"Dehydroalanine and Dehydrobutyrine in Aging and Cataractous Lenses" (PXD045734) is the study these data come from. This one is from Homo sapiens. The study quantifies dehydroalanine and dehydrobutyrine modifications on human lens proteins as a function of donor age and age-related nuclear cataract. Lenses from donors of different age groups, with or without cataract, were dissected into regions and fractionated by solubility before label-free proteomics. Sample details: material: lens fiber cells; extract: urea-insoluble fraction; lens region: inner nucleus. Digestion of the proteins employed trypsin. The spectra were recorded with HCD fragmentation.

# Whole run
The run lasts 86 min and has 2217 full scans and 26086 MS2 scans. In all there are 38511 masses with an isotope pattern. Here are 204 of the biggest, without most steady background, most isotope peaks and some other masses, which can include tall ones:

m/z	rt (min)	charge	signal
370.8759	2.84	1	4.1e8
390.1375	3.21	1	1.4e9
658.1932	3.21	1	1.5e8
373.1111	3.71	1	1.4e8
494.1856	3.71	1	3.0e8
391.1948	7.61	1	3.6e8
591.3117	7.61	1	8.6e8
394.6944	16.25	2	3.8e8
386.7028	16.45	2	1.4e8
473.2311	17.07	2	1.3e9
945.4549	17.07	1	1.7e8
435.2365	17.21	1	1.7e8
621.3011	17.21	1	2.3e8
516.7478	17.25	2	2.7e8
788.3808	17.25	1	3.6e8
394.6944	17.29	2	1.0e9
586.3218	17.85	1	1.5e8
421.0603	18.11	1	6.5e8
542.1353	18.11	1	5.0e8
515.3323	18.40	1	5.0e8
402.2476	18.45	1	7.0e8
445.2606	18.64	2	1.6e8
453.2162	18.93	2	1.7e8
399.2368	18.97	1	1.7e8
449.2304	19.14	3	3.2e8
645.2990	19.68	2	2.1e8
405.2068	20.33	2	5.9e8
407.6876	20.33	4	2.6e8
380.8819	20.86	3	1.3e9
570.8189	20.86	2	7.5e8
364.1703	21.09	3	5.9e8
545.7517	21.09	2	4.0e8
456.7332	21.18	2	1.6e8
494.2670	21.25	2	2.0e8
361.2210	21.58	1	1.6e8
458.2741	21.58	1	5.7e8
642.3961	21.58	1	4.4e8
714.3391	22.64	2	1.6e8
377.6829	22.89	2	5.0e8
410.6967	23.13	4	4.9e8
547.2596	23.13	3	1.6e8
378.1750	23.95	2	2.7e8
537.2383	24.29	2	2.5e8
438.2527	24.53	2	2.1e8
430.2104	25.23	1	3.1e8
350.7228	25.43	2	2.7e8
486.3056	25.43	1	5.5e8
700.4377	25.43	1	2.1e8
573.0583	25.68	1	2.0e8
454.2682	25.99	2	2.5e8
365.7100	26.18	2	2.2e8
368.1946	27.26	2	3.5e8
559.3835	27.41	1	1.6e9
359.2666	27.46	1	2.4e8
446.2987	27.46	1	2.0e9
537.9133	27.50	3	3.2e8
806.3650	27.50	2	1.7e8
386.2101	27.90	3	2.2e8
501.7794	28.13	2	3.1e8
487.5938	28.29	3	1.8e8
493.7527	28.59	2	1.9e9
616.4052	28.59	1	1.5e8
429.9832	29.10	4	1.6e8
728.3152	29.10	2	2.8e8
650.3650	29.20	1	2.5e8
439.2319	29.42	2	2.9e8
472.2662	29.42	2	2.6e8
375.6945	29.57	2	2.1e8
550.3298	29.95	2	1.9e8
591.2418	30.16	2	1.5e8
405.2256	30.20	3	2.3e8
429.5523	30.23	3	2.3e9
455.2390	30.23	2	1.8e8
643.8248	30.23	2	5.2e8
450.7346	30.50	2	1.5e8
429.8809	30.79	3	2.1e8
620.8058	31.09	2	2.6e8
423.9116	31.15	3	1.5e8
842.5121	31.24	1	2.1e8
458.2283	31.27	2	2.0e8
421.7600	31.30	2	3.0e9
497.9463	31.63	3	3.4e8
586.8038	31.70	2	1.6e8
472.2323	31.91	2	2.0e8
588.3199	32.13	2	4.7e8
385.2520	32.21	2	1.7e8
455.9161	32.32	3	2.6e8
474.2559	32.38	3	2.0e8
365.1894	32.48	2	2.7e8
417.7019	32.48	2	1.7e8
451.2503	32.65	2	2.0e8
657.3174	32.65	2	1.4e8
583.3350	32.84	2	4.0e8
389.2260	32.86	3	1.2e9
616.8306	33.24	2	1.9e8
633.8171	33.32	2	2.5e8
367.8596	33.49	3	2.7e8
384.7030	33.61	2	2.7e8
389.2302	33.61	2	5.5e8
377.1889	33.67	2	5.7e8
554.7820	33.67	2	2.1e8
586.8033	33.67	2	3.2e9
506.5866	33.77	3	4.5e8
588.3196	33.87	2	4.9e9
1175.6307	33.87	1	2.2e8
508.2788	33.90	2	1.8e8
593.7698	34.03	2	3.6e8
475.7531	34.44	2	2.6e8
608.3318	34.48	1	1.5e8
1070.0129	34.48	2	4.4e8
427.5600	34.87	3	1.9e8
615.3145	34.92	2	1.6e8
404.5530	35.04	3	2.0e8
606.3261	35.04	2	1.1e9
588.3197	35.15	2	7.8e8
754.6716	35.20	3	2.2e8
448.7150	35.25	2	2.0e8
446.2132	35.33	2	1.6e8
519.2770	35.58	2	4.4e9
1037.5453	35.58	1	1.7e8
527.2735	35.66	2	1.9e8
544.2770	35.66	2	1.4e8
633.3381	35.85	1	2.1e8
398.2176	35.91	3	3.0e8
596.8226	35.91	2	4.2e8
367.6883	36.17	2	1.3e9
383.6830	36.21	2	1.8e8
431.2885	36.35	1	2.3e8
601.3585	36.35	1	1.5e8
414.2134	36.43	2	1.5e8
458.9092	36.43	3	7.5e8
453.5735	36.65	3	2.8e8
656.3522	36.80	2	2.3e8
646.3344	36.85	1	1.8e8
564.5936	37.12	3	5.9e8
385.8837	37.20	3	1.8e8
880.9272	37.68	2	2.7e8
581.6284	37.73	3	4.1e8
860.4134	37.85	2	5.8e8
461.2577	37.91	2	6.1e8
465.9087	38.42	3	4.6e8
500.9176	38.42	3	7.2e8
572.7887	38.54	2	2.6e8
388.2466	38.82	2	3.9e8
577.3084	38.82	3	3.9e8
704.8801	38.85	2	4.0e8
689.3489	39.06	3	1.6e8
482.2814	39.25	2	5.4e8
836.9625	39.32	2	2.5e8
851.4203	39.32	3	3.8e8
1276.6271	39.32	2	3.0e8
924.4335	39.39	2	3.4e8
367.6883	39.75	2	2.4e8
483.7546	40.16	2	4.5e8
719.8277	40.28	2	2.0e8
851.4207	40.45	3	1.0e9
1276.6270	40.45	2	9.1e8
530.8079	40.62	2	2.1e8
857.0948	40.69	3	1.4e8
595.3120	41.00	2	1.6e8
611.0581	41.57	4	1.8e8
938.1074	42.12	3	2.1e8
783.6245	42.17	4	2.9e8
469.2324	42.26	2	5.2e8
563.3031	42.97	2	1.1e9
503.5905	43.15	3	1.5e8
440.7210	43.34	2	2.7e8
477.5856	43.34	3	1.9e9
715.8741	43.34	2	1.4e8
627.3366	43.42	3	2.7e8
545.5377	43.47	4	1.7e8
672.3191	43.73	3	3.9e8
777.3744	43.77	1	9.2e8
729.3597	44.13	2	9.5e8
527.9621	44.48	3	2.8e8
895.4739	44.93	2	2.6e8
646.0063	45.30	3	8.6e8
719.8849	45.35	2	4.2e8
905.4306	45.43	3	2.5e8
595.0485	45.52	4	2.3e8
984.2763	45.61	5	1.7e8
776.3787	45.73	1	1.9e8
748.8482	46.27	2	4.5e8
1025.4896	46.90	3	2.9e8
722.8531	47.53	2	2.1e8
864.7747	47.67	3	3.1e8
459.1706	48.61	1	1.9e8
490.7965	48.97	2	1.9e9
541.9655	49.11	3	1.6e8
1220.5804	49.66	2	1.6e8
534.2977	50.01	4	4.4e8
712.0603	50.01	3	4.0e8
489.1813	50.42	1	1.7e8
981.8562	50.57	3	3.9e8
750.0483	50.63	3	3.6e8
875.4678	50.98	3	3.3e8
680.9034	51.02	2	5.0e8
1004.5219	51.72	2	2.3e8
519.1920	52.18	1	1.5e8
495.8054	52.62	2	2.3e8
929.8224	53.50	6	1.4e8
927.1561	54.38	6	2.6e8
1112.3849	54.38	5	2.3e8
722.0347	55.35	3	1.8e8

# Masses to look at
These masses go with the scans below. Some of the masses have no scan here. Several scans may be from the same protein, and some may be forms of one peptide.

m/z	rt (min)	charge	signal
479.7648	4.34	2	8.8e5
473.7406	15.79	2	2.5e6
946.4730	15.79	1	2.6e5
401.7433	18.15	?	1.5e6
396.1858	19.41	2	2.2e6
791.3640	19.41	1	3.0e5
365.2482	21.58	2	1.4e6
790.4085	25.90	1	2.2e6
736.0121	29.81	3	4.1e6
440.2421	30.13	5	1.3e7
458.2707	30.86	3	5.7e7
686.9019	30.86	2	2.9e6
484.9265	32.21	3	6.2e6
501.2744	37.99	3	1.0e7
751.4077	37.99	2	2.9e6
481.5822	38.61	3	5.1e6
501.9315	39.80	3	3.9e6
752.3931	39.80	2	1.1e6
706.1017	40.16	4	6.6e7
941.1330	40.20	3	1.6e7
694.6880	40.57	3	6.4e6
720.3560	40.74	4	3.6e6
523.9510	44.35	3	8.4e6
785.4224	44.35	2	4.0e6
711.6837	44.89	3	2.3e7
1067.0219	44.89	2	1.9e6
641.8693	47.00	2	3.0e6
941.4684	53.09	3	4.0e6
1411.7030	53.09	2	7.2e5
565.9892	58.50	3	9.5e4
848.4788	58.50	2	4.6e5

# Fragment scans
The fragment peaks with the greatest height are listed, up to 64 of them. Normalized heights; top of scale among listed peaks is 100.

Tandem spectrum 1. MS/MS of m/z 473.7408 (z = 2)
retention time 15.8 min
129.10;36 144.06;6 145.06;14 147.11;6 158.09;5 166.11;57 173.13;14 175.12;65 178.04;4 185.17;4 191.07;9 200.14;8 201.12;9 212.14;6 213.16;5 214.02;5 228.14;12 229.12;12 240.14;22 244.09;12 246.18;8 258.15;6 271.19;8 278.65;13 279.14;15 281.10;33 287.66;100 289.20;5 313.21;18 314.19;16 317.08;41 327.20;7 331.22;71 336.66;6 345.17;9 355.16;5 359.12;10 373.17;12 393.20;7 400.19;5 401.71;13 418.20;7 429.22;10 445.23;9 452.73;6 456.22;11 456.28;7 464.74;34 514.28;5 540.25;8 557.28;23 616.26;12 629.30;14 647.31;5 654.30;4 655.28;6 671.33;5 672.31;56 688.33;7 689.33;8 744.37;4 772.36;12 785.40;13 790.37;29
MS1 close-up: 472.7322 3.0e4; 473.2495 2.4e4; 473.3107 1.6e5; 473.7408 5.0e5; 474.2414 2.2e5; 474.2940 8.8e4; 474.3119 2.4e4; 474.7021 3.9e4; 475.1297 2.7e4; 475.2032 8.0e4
Assignments: 175.12 -> y(1)+, 331.22 -> y(2)+, 287.66 -> y(4)++, 689.33 -> y(5)+, 345.17 -> y(5)++, 401.71 -> y(6)++, 445.23 -> y(7)++, 145.06 -> b(2)+, 258.15 -> b(3)+, 373.17 -> b(4)+, 616.26 -> b(6)+, 772.36 -> b(7)+, 158.09 -> y(1)-NH3+, 313.21 -> y(2)-H2O+, 314.19 -> y(2)-NH3+, 429.22 -> y(3)-NH3+, 557.28 -> y(4)-NH3+, 278.65 -> y(4)-H2O++, 279.14 -> y(4)-NH3++, 671.33 -> y(5)-H2O+, 672.31 -> y(5)-NH3+, 336.66 -> y(5)-NH3++, 785.40 -> y(6)-NH3+, 393.20 -> y(6)-NH3++, 240.14 -> b(3)-H2O+, 355.16 -> b(4)-H2O+, 744.37 -> a(7)+, 464.74 -> p-H2O++, 173.13 -> int. SL-CO, 201.12 -> int. SL, 229.12 -> int. LD, 244.09 -> int. DQ, 359.12 -> int. DQD, 400.19 -> int. QDR
First choice: GSLDQDRR - 99%

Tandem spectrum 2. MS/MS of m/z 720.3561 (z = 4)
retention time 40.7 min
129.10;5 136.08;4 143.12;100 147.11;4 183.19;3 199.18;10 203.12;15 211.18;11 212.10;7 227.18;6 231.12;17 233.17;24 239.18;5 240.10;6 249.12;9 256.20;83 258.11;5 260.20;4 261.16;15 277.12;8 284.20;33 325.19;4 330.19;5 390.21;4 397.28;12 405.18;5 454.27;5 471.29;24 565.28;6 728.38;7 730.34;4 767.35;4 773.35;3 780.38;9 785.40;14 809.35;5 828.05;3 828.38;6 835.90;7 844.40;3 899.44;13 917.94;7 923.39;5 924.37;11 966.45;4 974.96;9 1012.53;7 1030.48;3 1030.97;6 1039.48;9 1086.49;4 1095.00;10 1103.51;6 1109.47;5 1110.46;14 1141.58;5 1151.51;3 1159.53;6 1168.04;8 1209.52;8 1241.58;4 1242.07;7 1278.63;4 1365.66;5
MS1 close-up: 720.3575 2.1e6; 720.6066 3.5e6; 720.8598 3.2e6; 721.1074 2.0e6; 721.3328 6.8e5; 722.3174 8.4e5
Assignments: 147.11 -> y(1)+, 260.20 -> y(2)+, 471.29 -> y(4)+, 728.38 -> y(6)+, 785.40 -> y(7)+, 899.44 -> y(8)+, 1012.53 -> y(9)+, 1141.58 -> y(10)+, 1278.63 -> y(11)+, 1365.66 -> y(12)+, 780.38 -> y(14)++, 844.40 -> y(15)++, 917.94 -> y(16)++, 974.96 -> y(17)++, 1039.48 -> y(18)++, 1103.51 -> y(19)++, 1168.04 -> y(20)++, 1241.58 -> y(21)++, 828.05 -> y(21)+++, 284.20 -> b(2)+, 397.28 -> b(3)+, 129.10 -> y(1)-H2O+, 454.27 -> y(4)-NH3+, 835.90 -> y(15)-NH3++, 966.45 -> y(17)-NH3++, 1030.48 -> y(18)-H2O++, 1030.97 -> y(18)-NH3++, 1095.00 -> y(19)-NH3++, 1159.53 -> y(20)-NH3++, 143.12 -> a(1)+, 256.20 -> a(2)+, 199.18 -> int. II-CO, 212.10 -> int. PN, 227.18 -> int. II, 233.17 -> int. IF-CO, 240.10 -> int. EQ-H2O, 249.12 -> int. FE-CO, 258.11 -> int. EQ, 261.16 -> int. IF, 277.12 -> int. FE, 325.19 -> int. PNL, 390.21 -> int. IFE, 405.18 -> int. FEQ, 828.38 -> y(21)+++ 13C, 1242.07 -> y(21)++ 13C
First choice: (cam)-IIIFEQENFQGHSHELNGPC(cam)PNLK - 65%; or another sequence or form - 35%

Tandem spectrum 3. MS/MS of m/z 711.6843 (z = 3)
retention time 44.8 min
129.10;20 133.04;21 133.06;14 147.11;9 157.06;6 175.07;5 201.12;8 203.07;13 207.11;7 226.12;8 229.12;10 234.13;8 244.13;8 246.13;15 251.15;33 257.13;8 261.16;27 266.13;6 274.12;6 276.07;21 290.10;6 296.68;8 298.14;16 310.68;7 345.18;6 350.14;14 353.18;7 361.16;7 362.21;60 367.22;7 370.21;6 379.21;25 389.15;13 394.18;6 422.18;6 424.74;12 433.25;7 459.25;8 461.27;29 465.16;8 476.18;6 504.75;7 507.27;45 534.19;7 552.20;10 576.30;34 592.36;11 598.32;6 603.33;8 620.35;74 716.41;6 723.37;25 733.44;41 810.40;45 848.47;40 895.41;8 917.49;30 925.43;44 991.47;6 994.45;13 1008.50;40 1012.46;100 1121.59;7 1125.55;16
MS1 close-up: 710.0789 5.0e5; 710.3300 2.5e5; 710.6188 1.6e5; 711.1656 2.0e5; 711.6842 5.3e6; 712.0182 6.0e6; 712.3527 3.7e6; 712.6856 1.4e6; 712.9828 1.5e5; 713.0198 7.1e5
Assignments: 147.11 -> y(1)+, 261.16 -> y(2)+, 362.21 -> y(3)+, 461.27 -> y(4)+, 576.30 -> y(5)+, 723.37 -> y(6)+, 810.40 -> y(7)+, 925.43 -> y(8)+, 1012.46 -> y(9)+, 1125.55 -> y(10)+, 251.15 -> b(2)+, 379.21 -> b(3)+, 507.27 -> b(4)+, 620.35 -> b(5)+, 310.68 -> b(5)++, 733.44 -> b(6)+, 367.22 -> b(6)++, 848.47 -> b(7)+, 424.74 -> b(7)++, 1008.50 -> b(8)+, 504.75 -> b(8)++, 1121.59 -> b(9)+, 129.10 -> y(1)-H2O+, 244.13 -> y(2)-NH3+, 345.18 -> y(3)-NH3+, 353.18 -> y(6)-H2O++, 994.45 -> y(9)-H2O+, 603.33 -> b(5)-NH3+, 716.41 -> b(6)-NH3+, 991.47 -> b(8)-NH3+, 592.36 -> a(5)+, 175.07 -> int. SD-CO, 201.12 -> int. LS, 203.07 -> int. SD, 229.12 -> int. LD, 246.13 -> int. C(cam)L-CO, 257.13 -> int. QQ, 266.13 -> int. HQ, 274.12 -> int. C(cam)L, 276.07 -> int. DC(cam), 290.10 -> int. SDS, 350.14 -> int. DSF, 361.16 -> int. C(cam)LS, 370.21 -> int. QQL, 389.15 -> int. LDC(cam), 394.18 -> int. HQQ, 465.16 -> int. DSFD, 476.18 -> int. DC(cam)LS, 133.04 -> C(cam) immonium
First choice: LHQQLLDC(cam)LSDSFDVTNK - 99%

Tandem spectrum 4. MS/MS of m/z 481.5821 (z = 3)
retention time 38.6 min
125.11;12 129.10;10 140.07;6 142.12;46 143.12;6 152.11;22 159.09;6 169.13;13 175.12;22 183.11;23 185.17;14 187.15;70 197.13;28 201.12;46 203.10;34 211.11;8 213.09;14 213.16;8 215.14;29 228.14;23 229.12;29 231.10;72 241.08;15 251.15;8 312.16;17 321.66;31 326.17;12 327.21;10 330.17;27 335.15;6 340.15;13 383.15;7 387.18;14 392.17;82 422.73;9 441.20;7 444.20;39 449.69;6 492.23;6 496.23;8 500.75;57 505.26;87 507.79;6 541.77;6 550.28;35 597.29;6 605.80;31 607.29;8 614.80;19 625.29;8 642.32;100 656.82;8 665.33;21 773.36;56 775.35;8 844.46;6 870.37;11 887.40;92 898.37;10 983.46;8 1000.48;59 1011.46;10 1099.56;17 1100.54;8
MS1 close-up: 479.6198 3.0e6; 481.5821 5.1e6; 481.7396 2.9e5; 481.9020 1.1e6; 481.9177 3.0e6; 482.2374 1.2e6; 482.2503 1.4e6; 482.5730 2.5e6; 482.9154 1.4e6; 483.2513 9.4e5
Assignments: 175.12 -> y(1)+, 335.15 -> y(2)+, 392.17 -> y(3)+, 505.26 -> y(4)+, 642.32 -> y(5)+, 321.66 -> y(5)++, 773.36 -> y(6)+, 387.18 -> y(6)++, 887.40 -> y(7)+, 444.20 -> y(7)++, 1000.48 -> y(8)+, 500.75 -> y(8)++, 1099.56 -> y(9)+, 550.28 -> y(9)++, 614.80 -> y(10)++, 665.33 -> y(11)++, 215.14 -> b(2)+, 625.29 -> y(5)-NH3+, 870.37 -> y(7)-NH3+, 983.46 -> y(8)-NH3+, 492.23 -> y(8)-NH3++, 541.77 -> y(9)-NH3++, 605.80 -> y(10)-H2O++, 656.82 -> y(11)-NH3++, 197.13 -> b(2)-H2O+, 326.17 -> b(3)-H2O+, 187.15 -> a(2)+, 185.17 -> int. VL-CO, 201.12 -> int. EV-CO, 203.10 -> int. TE-CO, 211.11 -> int. EV-H2O, 213.09 -> int. TE-H2O, 213.16 -> int. VL, 228.14 -> int. LN, 229.12 -> int. EV, 231.10 -> int. TE, 251.15 -> int. HL, 312.16 -> int. TEV-H2O, 327.21 -> int. VLN, 330.17 -> int. TEV, 383.15 -> int. NMH
First choice: LTEVLNMHLGC(cam)R - 99%

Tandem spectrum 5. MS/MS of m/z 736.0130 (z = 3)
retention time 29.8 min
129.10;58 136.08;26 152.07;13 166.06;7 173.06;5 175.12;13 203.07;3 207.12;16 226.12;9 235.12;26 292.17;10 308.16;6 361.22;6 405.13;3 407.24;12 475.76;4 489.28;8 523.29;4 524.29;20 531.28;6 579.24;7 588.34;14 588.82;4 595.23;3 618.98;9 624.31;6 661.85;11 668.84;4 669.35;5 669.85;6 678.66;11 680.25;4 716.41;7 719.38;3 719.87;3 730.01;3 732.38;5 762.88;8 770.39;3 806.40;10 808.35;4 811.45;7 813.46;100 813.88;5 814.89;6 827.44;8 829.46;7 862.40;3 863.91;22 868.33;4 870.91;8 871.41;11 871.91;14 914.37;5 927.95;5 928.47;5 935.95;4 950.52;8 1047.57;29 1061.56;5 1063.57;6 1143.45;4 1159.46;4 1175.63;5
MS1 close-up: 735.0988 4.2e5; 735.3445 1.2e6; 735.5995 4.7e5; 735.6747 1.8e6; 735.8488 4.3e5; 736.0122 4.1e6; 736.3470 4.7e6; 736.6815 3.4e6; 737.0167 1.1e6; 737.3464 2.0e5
Assignments: -
First choice: unassigned

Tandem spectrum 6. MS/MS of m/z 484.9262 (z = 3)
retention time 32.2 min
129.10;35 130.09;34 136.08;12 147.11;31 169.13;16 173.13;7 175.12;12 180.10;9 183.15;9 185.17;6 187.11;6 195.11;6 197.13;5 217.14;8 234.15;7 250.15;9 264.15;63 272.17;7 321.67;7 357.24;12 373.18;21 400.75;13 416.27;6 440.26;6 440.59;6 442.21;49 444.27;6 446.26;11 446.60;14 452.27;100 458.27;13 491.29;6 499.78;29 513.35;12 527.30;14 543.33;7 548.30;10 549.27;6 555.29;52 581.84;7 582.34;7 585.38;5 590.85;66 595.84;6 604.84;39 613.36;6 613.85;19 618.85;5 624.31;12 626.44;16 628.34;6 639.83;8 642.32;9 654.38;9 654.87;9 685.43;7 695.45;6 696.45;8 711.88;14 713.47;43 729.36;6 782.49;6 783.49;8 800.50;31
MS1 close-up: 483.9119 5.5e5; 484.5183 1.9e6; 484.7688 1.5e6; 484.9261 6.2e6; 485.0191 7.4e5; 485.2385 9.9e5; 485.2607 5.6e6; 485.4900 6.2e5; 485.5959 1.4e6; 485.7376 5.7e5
Assignments: 147.11 -> y(1)+, 513.35 -> y(4)+, 626.44 -> y(5)+, 713.47 -> y(6)+, 357.24 -> y(6)++, 800.50 -> y(7)+, 400.75 -> y(7)++, 373.18 -> b(3)+, 129.10 -> y(1)-H2O+, 130.09 -> y(1)-NH3+, 696.45 -> y(6)-NH3+, 782.49 -> y(7)-H2O+, 639.83 -> y(11)-H2O++, 442.21 -> b(4)-H3PO4+, 555.29 -> b(5)-H3PO4+, 642.32 -> b(6)-H3PO4+, 321.67 -> b(6)-H3PO4++, 729.36 -> b(7)-H3PO4+, 499.78 -> b(9)-H3PO4++, 548.30 -> b(10)-H3PO4++, 604.84 -> b(11)-H3PO4++, 452.27 -> p-H3PO4+++
First choice: RTDS(ph)LSSLRPIK - 95%

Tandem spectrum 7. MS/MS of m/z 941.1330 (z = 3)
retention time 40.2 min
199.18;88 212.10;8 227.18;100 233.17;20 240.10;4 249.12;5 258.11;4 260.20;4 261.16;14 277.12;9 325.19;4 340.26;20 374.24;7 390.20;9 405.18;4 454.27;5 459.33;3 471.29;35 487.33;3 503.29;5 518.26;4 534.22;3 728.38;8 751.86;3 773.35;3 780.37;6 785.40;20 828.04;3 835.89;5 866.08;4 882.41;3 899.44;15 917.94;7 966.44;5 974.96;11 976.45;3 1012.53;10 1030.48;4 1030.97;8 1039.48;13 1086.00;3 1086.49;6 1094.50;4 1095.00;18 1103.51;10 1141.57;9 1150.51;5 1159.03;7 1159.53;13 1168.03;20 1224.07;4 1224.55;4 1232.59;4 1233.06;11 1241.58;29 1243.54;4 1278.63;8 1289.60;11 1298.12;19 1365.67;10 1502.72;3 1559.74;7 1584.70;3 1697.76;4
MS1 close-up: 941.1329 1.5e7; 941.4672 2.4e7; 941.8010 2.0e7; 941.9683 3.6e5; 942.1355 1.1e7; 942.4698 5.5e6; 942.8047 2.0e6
Assignments: 260.20 -> y(2)+, 374.24 -> y(3)+, 471.29 -> y(4)+, 728.38 -> y(6)+, 785.40 -> y(7)+, 899.44 -> y(8)+, 1012.53 -> y(9)+, 1141.57 -> y(10)+, 1278.63 -> y(11)+, 1365.67 -> y(12)+, 1502.72 -> y(13)+, 751.86 -> y(13)++, 1559.74 -> y(14)+, 780.37 -> y(14)++, 917.94 -> y(16)++, 974.96 -> y(17)++, 1039.48 -> y(18)++, 1103.51 -> y(19)++, 1168.03 -> y(20)++, 1241.58 -> y(21)++, 828.04 -> y(21)+++, 1298.12 -> y(22)++, 227.18 -> b(2)+, 340.26 -> b(3)+, 487.33 -> b(4)+, 454.27 -> y(4)-NH3+, 835.89 -> y(15)-NH3++, 966.44 -> y(17)-NH3++, 1030.48 -> y(18)-H2O++, 1030.97 -> y(18)-NH3++, 1094.50 -> y(19)-H2O++, 1095.00 -> y(19)-NH3++, 1159.03 -> y(20)-H2O++, 1159.53 -> y(20)-NH3++, 1233.06 -> y(21)-NH3++, 1289.60 -> y(22)-NH3++, 199.18 -> a(2)+, 459.33 -> a(4)+, 212.10 -> int. PN, 233.17 -> int. IF-CO, 249.12 -> int. FE-CO, 261.16 -> int. IF, 277.12 -> int. FE, 325.19 -> int. PNL, 390.20 -> int. IFE, 405.18 -> int. FEQ, 503.29 -> int. IIFE, 518.26 -> int. IFEQ, 534.22 -> int. FEQE
First choice: IIIFEQENFQGHSHELNGPC(cam)PNLK - 99%

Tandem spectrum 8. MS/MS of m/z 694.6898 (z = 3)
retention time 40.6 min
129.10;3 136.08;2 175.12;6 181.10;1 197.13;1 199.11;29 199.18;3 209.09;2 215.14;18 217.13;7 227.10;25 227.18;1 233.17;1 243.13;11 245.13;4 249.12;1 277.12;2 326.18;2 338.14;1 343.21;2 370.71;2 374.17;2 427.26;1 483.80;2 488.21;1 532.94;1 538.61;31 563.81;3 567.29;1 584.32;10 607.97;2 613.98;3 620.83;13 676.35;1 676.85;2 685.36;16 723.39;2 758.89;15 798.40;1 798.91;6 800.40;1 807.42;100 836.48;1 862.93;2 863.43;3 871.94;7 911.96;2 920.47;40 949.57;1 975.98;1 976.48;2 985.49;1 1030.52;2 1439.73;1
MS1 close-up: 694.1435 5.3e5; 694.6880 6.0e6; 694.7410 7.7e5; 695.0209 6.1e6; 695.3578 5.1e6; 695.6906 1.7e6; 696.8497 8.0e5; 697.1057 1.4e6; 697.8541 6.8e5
Assignments: 175.12 -> y(1)+, 343.21 -> y(3)+, 584.32 -> y(6)+, 370.71 -> y(7)++, 427.26 -> y(8)++, 483.80 -> y(9)++, 563.81 -> y(10)++, 620.83 -> y(11)++, 685.36 -> y(12)++, 758.89 -> y(13)++, 807.42 -> y(14)++, 871.94 -> y(15)++, 920.47 -> y(16)++, 613.98 -> y(16)+++, 243.13 -> b(2)+, 798.40 -> b(13)++, 326.18 -> y(3)-NH3+, 567.29 -> y(6)-NH3+, 723.39 -> y(7)-NH3+, 836.48 -> y(8)-NH3+, 676.35 -> y(12)-H2O++, 676.85 -> y(12)-NH3++, 798.91 -> y(14)-NH3++, 862.93 -> y(15)-H2O++, 911.96 -> y(16)-NH3++, 975.98 -> y(17)-H2O++, 215.14 -> a(2)+, 199.11 -> int. EP-CO, 199.18 -> int. LL-CO, 209.09 -> int. EP-H2O, 217.13 -> int. PF-CO, 227.10 -> int. EP, 227.18 -> int. LL, 245.13 -> int. PF, 249.12 -> int. FE-CO, 277.12 -> int. FE, 374.17 -> int. EPF, 488.21 -> int. PFEN, 863.43 -> y(15)-H2O++ 13C, 976.48 -> y(17)-H2O++ 13C
First choice: IEPEPFENC(cam)LLRPGSPAR - 99%

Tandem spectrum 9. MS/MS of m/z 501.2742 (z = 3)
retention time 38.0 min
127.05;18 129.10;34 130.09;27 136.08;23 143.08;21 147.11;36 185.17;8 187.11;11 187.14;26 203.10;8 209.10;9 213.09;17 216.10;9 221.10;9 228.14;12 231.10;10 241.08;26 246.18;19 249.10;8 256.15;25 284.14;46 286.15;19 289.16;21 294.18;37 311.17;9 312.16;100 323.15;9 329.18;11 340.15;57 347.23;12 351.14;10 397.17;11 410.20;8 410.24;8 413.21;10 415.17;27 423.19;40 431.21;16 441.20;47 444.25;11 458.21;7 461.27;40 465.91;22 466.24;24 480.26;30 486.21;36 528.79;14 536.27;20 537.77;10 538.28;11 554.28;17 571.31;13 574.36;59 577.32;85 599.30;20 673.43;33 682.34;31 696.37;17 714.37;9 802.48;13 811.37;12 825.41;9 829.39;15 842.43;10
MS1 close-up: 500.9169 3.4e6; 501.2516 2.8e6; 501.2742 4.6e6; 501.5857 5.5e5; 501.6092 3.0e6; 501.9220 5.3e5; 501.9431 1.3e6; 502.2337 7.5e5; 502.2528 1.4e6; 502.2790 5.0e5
Assignments: 147.11 -> y(1)+, 246.18 -> y(2)+, 347.23 -> y(3)+, 461.27 -> y(4)+, 574.36 -> y(5)+, 673.43 -> y(6)+, 415.17 -> b(3)+, 486.21 -> b(4)+, 599.30 -> b(5)+, 829.39 -> b(7)+, 129.10 -> y(1)-H2O+, 130.09 -> y(1)-NH3+, 444.25 -> y(4)-NH3+, 397.17 -> b(3)-H2O+, 682.34 -> b(6)-H2O+, 811.37 -> b(7)-H2O+, 458.21 -> a(4)+, 571.31 -> a(5)+, 311.17 -> int. INT-H2O, 323.15 -> int. NHA, 329.18 -> int. INT, 136.08 -> Y immonium
First choice: YNHAITEVINTVK - 99%

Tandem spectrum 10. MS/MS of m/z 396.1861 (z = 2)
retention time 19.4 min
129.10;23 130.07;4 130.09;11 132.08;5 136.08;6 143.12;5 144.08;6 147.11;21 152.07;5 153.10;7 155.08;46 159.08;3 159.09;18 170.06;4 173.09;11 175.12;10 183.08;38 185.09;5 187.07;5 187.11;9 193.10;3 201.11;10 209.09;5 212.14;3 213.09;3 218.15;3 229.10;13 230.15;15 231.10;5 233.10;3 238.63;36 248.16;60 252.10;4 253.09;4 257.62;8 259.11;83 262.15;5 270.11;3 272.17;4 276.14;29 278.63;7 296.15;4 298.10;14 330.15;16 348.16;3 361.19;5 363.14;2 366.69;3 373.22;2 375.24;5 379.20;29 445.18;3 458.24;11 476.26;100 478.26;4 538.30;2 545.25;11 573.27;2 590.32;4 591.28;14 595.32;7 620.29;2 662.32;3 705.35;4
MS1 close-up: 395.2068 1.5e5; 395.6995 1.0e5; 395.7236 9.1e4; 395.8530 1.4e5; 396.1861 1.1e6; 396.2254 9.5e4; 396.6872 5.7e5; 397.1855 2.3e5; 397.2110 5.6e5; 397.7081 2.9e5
Assignments: 147.11 -> y(1)+, 248.16 -> y(2)+, 379.20 -> y(3)+, 476.26 -> y(4)+, 238.63 -> y(4)++, 591.28 -> y(5)+, 296.15 -> y(5)++, 662.32 -> y(6)+, 129.10 -> y(1)-H2O+, 130.09 -> y(1)-NH3+, 230.15 -> y(2)-H2O+, 361.19 -> y(3)-H2O+, 458.24 -> y(4)-H2O+, 573.27 -> y(5)-H2O+, 183.08 -> b(2)-H2O+, 298.10 -> b(3)-H2O+, 173.09 -> a(2)+, 159.08 -> int. AD-CO, 185.09 -> int. DP-CO, 187.07 -> int. AD, 201.11 -> int. PM-CO, 213.09 -> int. DP, 229.10 -> int. PM, 233.10 -> int. MT, 330.15 -> int. PMT, 445.18 -> int. DPMT
First choice: EADPMTK - 99%

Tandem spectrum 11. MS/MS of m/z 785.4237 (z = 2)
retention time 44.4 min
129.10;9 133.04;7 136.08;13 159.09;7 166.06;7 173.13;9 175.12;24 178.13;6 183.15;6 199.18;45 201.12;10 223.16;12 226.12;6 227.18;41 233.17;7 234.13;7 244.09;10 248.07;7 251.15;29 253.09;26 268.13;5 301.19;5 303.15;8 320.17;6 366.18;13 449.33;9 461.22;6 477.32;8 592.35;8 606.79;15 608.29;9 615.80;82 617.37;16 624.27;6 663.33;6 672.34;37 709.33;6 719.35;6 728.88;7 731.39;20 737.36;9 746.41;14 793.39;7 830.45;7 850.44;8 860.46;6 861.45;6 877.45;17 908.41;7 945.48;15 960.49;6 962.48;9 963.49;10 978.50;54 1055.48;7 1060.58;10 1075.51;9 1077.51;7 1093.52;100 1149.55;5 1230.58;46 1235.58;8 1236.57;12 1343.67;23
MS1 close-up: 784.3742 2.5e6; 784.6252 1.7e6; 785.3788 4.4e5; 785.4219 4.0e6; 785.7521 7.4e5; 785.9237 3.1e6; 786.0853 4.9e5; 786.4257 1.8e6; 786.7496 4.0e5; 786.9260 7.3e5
Assignments: 175.12 -> y(1)+, 617.37 -> y(5)+, 746.41 -> y(6)+, 877.45 -> y(7)+, 978.50 -> y(8)+, 1093.52 -> y(9)+, 1230.58 -> y(10)+, 615.80 -> y(10)++, 1343.67 -> y(11)+, 672.34 -> y(11)++, 728.88 -> y(12)++, 227.18 -> b(2)+, 477.32 -> b(4)+, 592.35 -> b(5)+, 960.49 -> y(8)-H2O+, 1075.51 -> y(9)-H2O+, 606.79 -> y(10)-H2O++, 663.33 -> y(11)-H2O++, 199.18 -> a(2)+, 449.33 -> a(4)+, 173.13 -> int. SL-CO, 201.12 -> int. SL, 223.16 -> int. LH-CO, 251.15 -> int. LH, 253.09 -> int. HN(deam), 366.18 -> int. LHN(deam)
First choice: IILHN(deam)TMESLLER - 99%

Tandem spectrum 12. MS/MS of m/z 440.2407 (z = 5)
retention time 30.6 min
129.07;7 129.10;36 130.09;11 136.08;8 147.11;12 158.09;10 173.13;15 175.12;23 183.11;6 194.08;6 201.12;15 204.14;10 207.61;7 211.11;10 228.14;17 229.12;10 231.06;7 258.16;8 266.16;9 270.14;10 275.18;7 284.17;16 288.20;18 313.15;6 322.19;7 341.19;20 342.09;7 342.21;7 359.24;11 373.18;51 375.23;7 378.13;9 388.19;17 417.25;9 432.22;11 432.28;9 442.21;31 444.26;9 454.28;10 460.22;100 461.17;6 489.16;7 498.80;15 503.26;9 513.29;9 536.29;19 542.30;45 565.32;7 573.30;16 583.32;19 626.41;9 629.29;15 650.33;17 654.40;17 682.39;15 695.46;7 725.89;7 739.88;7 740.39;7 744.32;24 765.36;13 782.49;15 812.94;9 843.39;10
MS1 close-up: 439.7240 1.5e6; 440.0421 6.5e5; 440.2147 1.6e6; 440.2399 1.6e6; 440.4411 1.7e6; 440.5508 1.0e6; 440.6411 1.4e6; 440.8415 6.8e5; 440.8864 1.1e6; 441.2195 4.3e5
Assignments: 147.11 -> y(1)+, 284.17 -> y(2)+, 629.29 -> y(5)+, 744.32 -> y(6)+, 843.39 -> y(7)+, 513.29 -> y(13)+++, 812.94 -> y(14)++, 542.30 -> y(14)+++, 258.16 -> b(2)+, 373.18 -> b(3)+, 460.22 -> b(4)+, 573.30 -> b(5)+, 129.10 -> y(1)-H2O+, 130.09 -> y(1)-NH3+, 266.16 -> y(2)-H2O+, 442.21 -> b(4)-H2O+, 432.22 -> a(4)+, 444.26 -> int. SSLR, 454.28 -> int. SLRP
First choice: RTDSLSSLRPIKVDSQ(deam)EHK - 95%

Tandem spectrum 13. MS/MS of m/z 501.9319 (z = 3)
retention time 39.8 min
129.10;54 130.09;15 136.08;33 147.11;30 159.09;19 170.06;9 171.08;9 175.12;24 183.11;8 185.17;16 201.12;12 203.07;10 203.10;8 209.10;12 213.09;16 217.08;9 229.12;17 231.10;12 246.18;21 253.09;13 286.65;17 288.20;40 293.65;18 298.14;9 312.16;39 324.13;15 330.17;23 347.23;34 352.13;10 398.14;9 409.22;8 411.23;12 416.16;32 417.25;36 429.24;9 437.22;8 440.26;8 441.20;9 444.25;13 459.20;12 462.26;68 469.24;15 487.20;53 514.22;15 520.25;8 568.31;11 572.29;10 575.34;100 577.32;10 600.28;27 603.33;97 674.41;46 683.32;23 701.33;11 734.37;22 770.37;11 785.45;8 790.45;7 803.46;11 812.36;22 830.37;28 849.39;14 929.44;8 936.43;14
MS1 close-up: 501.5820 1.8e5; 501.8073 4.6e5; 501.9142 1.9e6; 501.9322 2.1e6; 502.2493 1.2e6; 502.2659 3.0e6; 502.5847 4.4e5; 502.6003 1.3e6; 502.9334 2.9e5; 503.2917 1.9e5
Relative to scan 9, the neutral mass is about 1.97 Da heavier. Recurring here: scan 9's y(1)+, y(2)+ and y(3)+.
Assignments: 147.11 -> y(1)+, 246.18 -> y(2)+, 347.23 -> y(3)+, 462.26 -> y(4)+, 575.34 -> y(5)+, 674.41 -> y(6)+, 416.16 -> b(3)+, 487.20 -> b(4)+, 600.28 -> b(5)+, 701.33 -> b(6)+, 830.37 -> b(7)+, 929.44 -> b(8)+, 129.10 -> y(1)-H2O+, 130.09 -> y(1)-NH3+, 444.25 -> y(4)-H2O+, 785.45 -> y(7)-H2O+, 398.14 -> b(3)-H2O+, 683.32 -> b(6)-H2O+, 812.36 -> b(7)-H2O+, 459.20 -> a(4)+, 572.29 -> a(5)+, 183.11 -> int. TV-H2O, 201.12 -> int. TV, 203.10 -> int. TE-CO, 209.10 -> int. HA, 213.09 -> int. TE-H2O, 217.08 -> int. N(deam)T, 229.12 -> int. EV, 231.10 -> int. TE, 253.09 -> int. N(deam)H, 312.16 -> int. TEV-H2O, 324.13 -> int. N(deam)HA, 330.17 -> int. TEV, 429.24 -> int. VIN(deam)T, 437.22 -> int. N(deam)HAI, 136.08 -> Y immonium
First choice: YN(deam)HAITEVIN(deam)TVK - 95%

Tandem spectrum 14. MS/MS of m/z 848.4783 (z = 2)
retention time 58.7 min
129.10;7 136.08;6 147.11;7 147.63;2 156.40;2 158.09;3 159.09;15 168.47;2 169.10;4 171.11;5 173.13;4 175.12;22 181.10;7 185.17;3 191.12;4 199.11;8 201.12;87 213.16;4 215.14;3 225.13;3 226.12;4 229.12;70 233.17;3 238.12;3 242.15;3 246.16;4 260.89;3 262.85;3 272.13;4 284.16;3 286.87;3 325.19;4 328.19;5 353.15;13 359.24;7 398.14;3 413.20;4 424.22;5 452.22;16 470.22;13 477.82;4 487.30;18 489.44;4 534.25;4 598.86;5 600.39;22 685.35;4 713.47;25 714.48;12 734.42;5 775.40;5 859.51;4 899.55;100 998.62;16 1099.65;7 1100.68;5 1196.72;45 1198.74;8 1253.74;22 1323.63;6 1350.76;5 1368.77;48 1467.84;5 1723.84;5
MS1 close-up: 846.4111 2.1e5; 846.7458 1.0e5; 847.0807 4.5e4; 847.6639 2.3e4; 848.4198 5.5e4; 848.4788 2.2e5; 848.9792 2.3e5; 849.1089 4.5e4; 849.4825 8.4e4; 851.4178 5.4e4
Assignments: 175.12 -> y(1)+, 246.16 -> y(2)+, 359.24 -> y(3)+, 487.30 -> y(4)+, 600.39 -> y(5)+, 713.47 -> y(6)+, 899.55 -> y(7)+, 998.62 -> y(8)+, 1196.72 -> y(10)+, 598.86 -> y(10)++, 1253.74 -> y(11)+, 1368.77 -> y(12)+, 1467.84 -> y(13)+, 734.42 -> y(13)++, 229.12 -> b(2)+, 328.19 -> b(3)+, 158.09 -> y(1)-NH3+, 1350.76 -> y(12)-H2O+, 201.12 -> a(2)+, 171.11 -> int. PT-CO, 181.10 -> int. PT-H2O, 185.17 -> int. IV-CO, 199.11 -> int. PT, 213.16 -> int. IV, 242.15 -> int. LQ, 272.13 -> int. VDG, 159.09 -> W immonium
First choice: DIVDGPTVWLLQLAR - 99%

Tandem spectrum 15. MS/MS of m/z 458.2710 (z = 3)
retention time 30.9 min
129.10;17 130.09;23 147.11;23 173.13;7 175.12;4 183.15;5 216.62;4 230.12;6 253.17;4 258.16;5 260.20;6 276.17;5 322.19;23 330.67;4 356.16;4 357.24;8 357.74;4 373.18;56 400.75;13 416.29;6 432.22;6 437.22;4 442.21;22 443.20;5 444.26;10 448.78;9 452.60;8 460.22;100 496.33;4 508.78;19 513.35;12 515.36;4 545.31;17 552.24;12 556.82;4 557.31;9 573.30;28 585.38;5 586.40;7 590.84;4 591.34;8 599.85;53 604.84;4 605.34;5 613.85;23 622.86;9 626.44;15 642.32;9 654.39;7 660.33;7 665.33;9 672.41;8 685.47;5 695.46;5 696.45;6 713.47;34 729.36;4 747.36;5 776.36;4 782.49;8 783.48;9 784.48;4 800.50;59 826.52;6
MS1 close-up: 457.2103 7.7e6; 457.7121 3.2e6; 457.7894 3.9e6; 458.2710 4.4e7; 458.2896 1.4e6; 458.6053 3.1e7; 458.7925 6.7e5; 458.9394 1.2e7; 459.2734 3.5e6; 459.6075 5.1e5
Compared with scan 6, the neutral mass is about 79.97 Da lighter. The peaks in common include that scan's b(3)+, y(1)+, y(4)+, y(5)+, y(6)+, y(7)+ and y(7)++.
Assignments: 147.11 -> y(1)+, 260.20 -> y(2)+, 513.35 -> y(4)+, 626.44 -> y(5)+, 713.47 -> y(6)+, 800.50 -> y(7)+, 400.75 -> y(7)++, 258.16 -> b(2)+, 373.18 -> b(3)+, 460.22 -> b(4)+, 573.30 -> b(5)+, 660.33 -> b(6)+, 330.67 -> b(6)++, 508.78 -> b(9)++, 557.31 -> b(10)++, 613.85 -> b(11)++, 129.10 -> y(1)-H2O+, 130.09 -> y(1)-NH3+, 496.33 -> y(4)-NH3+, 695.46 -> y(6)-H2O+, 696.45 -> y(6)-NH3+, 782.49 -> y(7)-H2O+, 448.78 -> y(8)-NH3++, 599.85 -> y(11)-H2O++, 356.16 -> b(3)-NH3+, 442.21 -> b(4)-H2O+, 642.32 -> b(6)-H2O+, 729.36 -> b(7)-H2O+, 604.84 -> b(11)-H2O++, 432.22 -> a(4)+, 545.31 -> a(5)+, 444.26 -> int. SSLR, 605.34 -> b(11)-H2O++ 13C
First choice: RTDSLSSLRPIK - 99%

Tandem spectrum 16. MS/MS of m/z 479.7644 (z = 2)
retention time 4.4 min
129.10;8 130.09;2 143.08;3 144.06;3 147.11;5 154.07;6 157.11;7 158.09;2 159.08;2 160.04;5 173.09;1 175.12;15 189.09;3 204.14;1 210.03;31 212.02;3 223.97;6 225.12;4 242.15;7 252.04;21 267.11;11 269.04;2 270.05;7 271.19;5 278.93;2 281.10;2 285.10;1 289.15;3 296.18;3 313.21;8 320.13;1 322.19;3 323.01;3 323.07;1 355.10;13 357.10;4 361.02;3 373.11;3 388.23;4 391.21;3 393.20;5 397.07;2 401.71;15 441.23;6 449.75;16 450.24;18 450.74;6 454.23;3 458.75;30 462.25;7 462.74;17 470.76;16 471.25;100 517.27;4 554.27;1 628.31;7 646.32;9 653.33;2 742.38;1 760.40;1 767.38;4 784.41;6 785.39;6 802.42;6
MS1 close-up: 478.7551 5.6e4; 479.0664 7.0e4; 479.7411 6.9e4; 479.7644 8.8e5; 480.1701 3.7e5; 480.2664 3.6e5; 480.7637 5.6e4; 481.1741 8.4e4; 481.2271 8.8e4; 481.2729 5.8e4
Assignments: 175.12 -> y(1)+, 388.23 -> y(3)+, 517.27 -> y(4)+, 646.32 -> y(5)+, 802.42 -> y(6)+, 401.71 -> y(6)++, 313.21 -> b(2)+, 784.41 -> b(6)+, 157.11 -> y(1)-H2O+, 158.09 -> y(1)-NH3+, 628.31 -> y(5)-H2O+, 785.39 -> y(6)-NH3+, 393.20 -> y(6)-NH3++, 296.18 -> b(2)-NH3+, 554.27 -> b(4)-NH3+, 653.33 -> b(5)-NH3+, 767.38 -> b(6)-NH3+, 470.76 -> p-H2O++, 471.25 -> p-NH3++
First choice: RREEVNR - 98%

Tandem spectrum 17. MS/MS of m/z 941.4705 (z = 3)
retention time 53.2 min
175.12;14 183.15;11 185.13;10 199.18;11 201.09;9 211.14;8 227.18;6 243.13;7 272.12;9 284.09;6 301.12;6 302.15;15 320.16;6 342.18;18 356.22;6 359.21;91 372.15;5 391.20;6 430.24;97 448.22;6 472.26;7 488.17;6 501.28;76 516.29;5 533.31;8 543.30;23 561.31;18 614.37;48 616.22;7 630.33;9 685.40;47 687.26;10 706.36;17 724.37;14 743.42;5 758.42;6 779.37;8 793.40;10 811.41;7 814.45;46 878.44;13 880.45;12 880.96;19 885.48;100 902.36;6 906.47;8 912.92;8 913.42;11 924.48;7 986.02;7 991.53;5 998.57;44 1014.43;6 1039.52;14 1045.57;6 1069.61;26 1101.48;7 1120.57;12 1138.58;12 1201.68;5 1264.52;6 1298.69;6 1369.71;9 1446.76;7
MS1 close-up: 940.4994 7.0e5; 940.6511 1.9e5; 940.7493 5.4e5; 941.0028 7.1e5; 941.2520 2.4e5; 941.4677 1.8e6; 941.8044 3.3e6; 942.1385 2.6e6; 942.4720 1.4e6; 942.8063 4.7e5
Assignments: 175.12 -> y(1)+, 359.21 -> y(3)+, 430.24 -> y(4)+, 501.28 -> y(5)+, 614.37 -> y(6)+, 685.40 -> y(7)+, 814.45 -> y(8)+, 885.48 -> y(9)+, 998.57 -> y(10)+, 1069.61 -> y(11)+, 1369.71 -> y(14)+, 320.16 -> b(3)+, 391.20 -> b(4)+, 448.22 -> b(5)+, 561.31 -> b(6)+, 724.37 -> b(7)+, 811.41 -> b(8)+, 924.48 -> b(9)+, 1039.52 -> b(10)+, 1138.58 -> b(11)+, 342.18 -> y(3)-NH3+, 302.15 -> b(3)-H2O+, 543.30 -> b(6)-H2O+, 706.36 -> b(7)-H2O+, 793.40 -> b(8)-H2O+, 1120.57 -> b(11)-H2O+, 533.31 -> a(6)+, 185.13 -> int. AI, 201.09 -> int. AE, 272.12 -> int. DVG, 301.12 -> int. GDQ, 372.15 -> int. GDQA
First choice: ATFAGLYSLDVGEEGDQAIAEALAAPSR - 99%

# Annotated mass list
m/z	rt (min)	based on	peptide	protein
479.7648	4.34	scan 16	RREEVNR	SMCO3
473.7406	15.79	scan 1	GSLDQDRR	GSS
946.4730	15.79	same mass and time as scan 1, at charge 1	GSLDQDRR	GSS
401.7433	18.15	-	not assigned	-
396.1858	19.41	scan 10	EADPMTK	YKT6
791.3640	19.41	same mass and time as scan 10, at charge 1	EADPMTK	YKT6
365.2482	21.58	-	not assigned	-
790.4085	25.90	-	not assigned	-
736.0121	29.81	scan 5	not assigned	-
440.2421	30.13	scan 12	RTDSLSSLRPIKVDSQ(deam)EHK	CRYBB2
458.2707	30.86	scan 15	RTDSLSSLRPIK	CRYBB2
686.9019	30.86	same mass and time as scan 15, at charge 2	RTDSLSSLRPIK	CRYBB2
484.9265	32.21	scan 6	RTDS(ph)LSSLRPIK	CRYBB2
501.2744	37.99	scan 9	YNHAITEVINTVK	SMCO3
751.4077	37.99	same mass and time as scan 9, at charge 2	YNHAITEVINTVK	SMCO3
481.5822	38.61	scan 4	LTEVLNMHLGC(cam)R	SMCO3
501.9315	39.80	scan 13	YN(deam)HAITEVIN(deam)TVK	SMCO3
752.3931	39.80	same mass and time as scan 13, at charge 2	YN(deam)HAITEVIN(deam)TVK	SMCO3
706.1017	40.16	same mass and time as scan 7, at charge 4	IIIFEQENFQGHSHELNGPC(cam)PNLK	CRYBB2
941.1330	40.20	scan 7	IIIFEQENFQGHSHELNGPC(cam)PNLK	CRYBB2
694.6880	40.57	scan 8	IEPEPFENC(cam)LLRPGSPAR	GSS
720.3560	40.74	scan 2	(cam)-IIIFEQENFQGHSHELNGPC(cam)PNLK (uncertain)	CRYBB2, if the peptide is right
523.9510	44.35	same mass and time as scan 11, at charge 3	IILHN(deam)TMESLLER	YKT6
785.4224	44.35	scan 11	IILHN(deam)TMESLLER	YKT6
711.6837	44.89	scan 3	LHQQLLDC(cam)LSDSFDVTNK	SMCO3
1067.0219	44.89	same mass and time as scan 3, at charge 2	LHQQLLDC(cam)LSDSFDVTNK	SMCO3
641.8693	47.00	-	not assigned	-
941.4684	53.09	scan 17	ATFAGLYSLDVGEEGDQAIAEALAAPSR	GSS
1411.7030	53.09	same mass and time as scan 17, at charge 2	ATFAGLYSLDVGEEGDQAIAEALAAPSR	GSS
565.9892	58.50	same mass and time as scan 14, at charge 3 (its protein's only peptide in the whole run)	DIVDGPTVWLLQLAR	FBXO17 (rests on one peptide)
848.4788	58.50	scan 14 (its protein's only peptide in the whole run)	DIVDGPTVWLLQLAR	FBXO17 (rests on one peptide)

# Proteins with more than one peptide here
- Scans 1, 8 and 17: 3 peptides of Glutathione synthetase (GSS, P48637). These scans cover residues 246-253, 333-360 and 401-418 of its 474 residues.
- Scans 3, 4, 9, 13 and 16: 4 peptides of Single-pass membrane and coiled-coil domain-containing protein 3 (SMCO3, A2RU48). These scans cover residues 14-50 and 209-221 of its 225 residues.
- Scans 6, 7, 12 and 15: 3 peptides of Beta-crystallin B2 (CRYBB2, P43320). These scans cover residues 19-42 and 90-108 of its 205 residues. Scan 2 may belong here too.
- Scans 10 and 11: 2 peptides of Synaptobrevin homolog YKT6 (YKT6, O15498). These scans cover residues 135-141 and 151-163 of its 198 residues.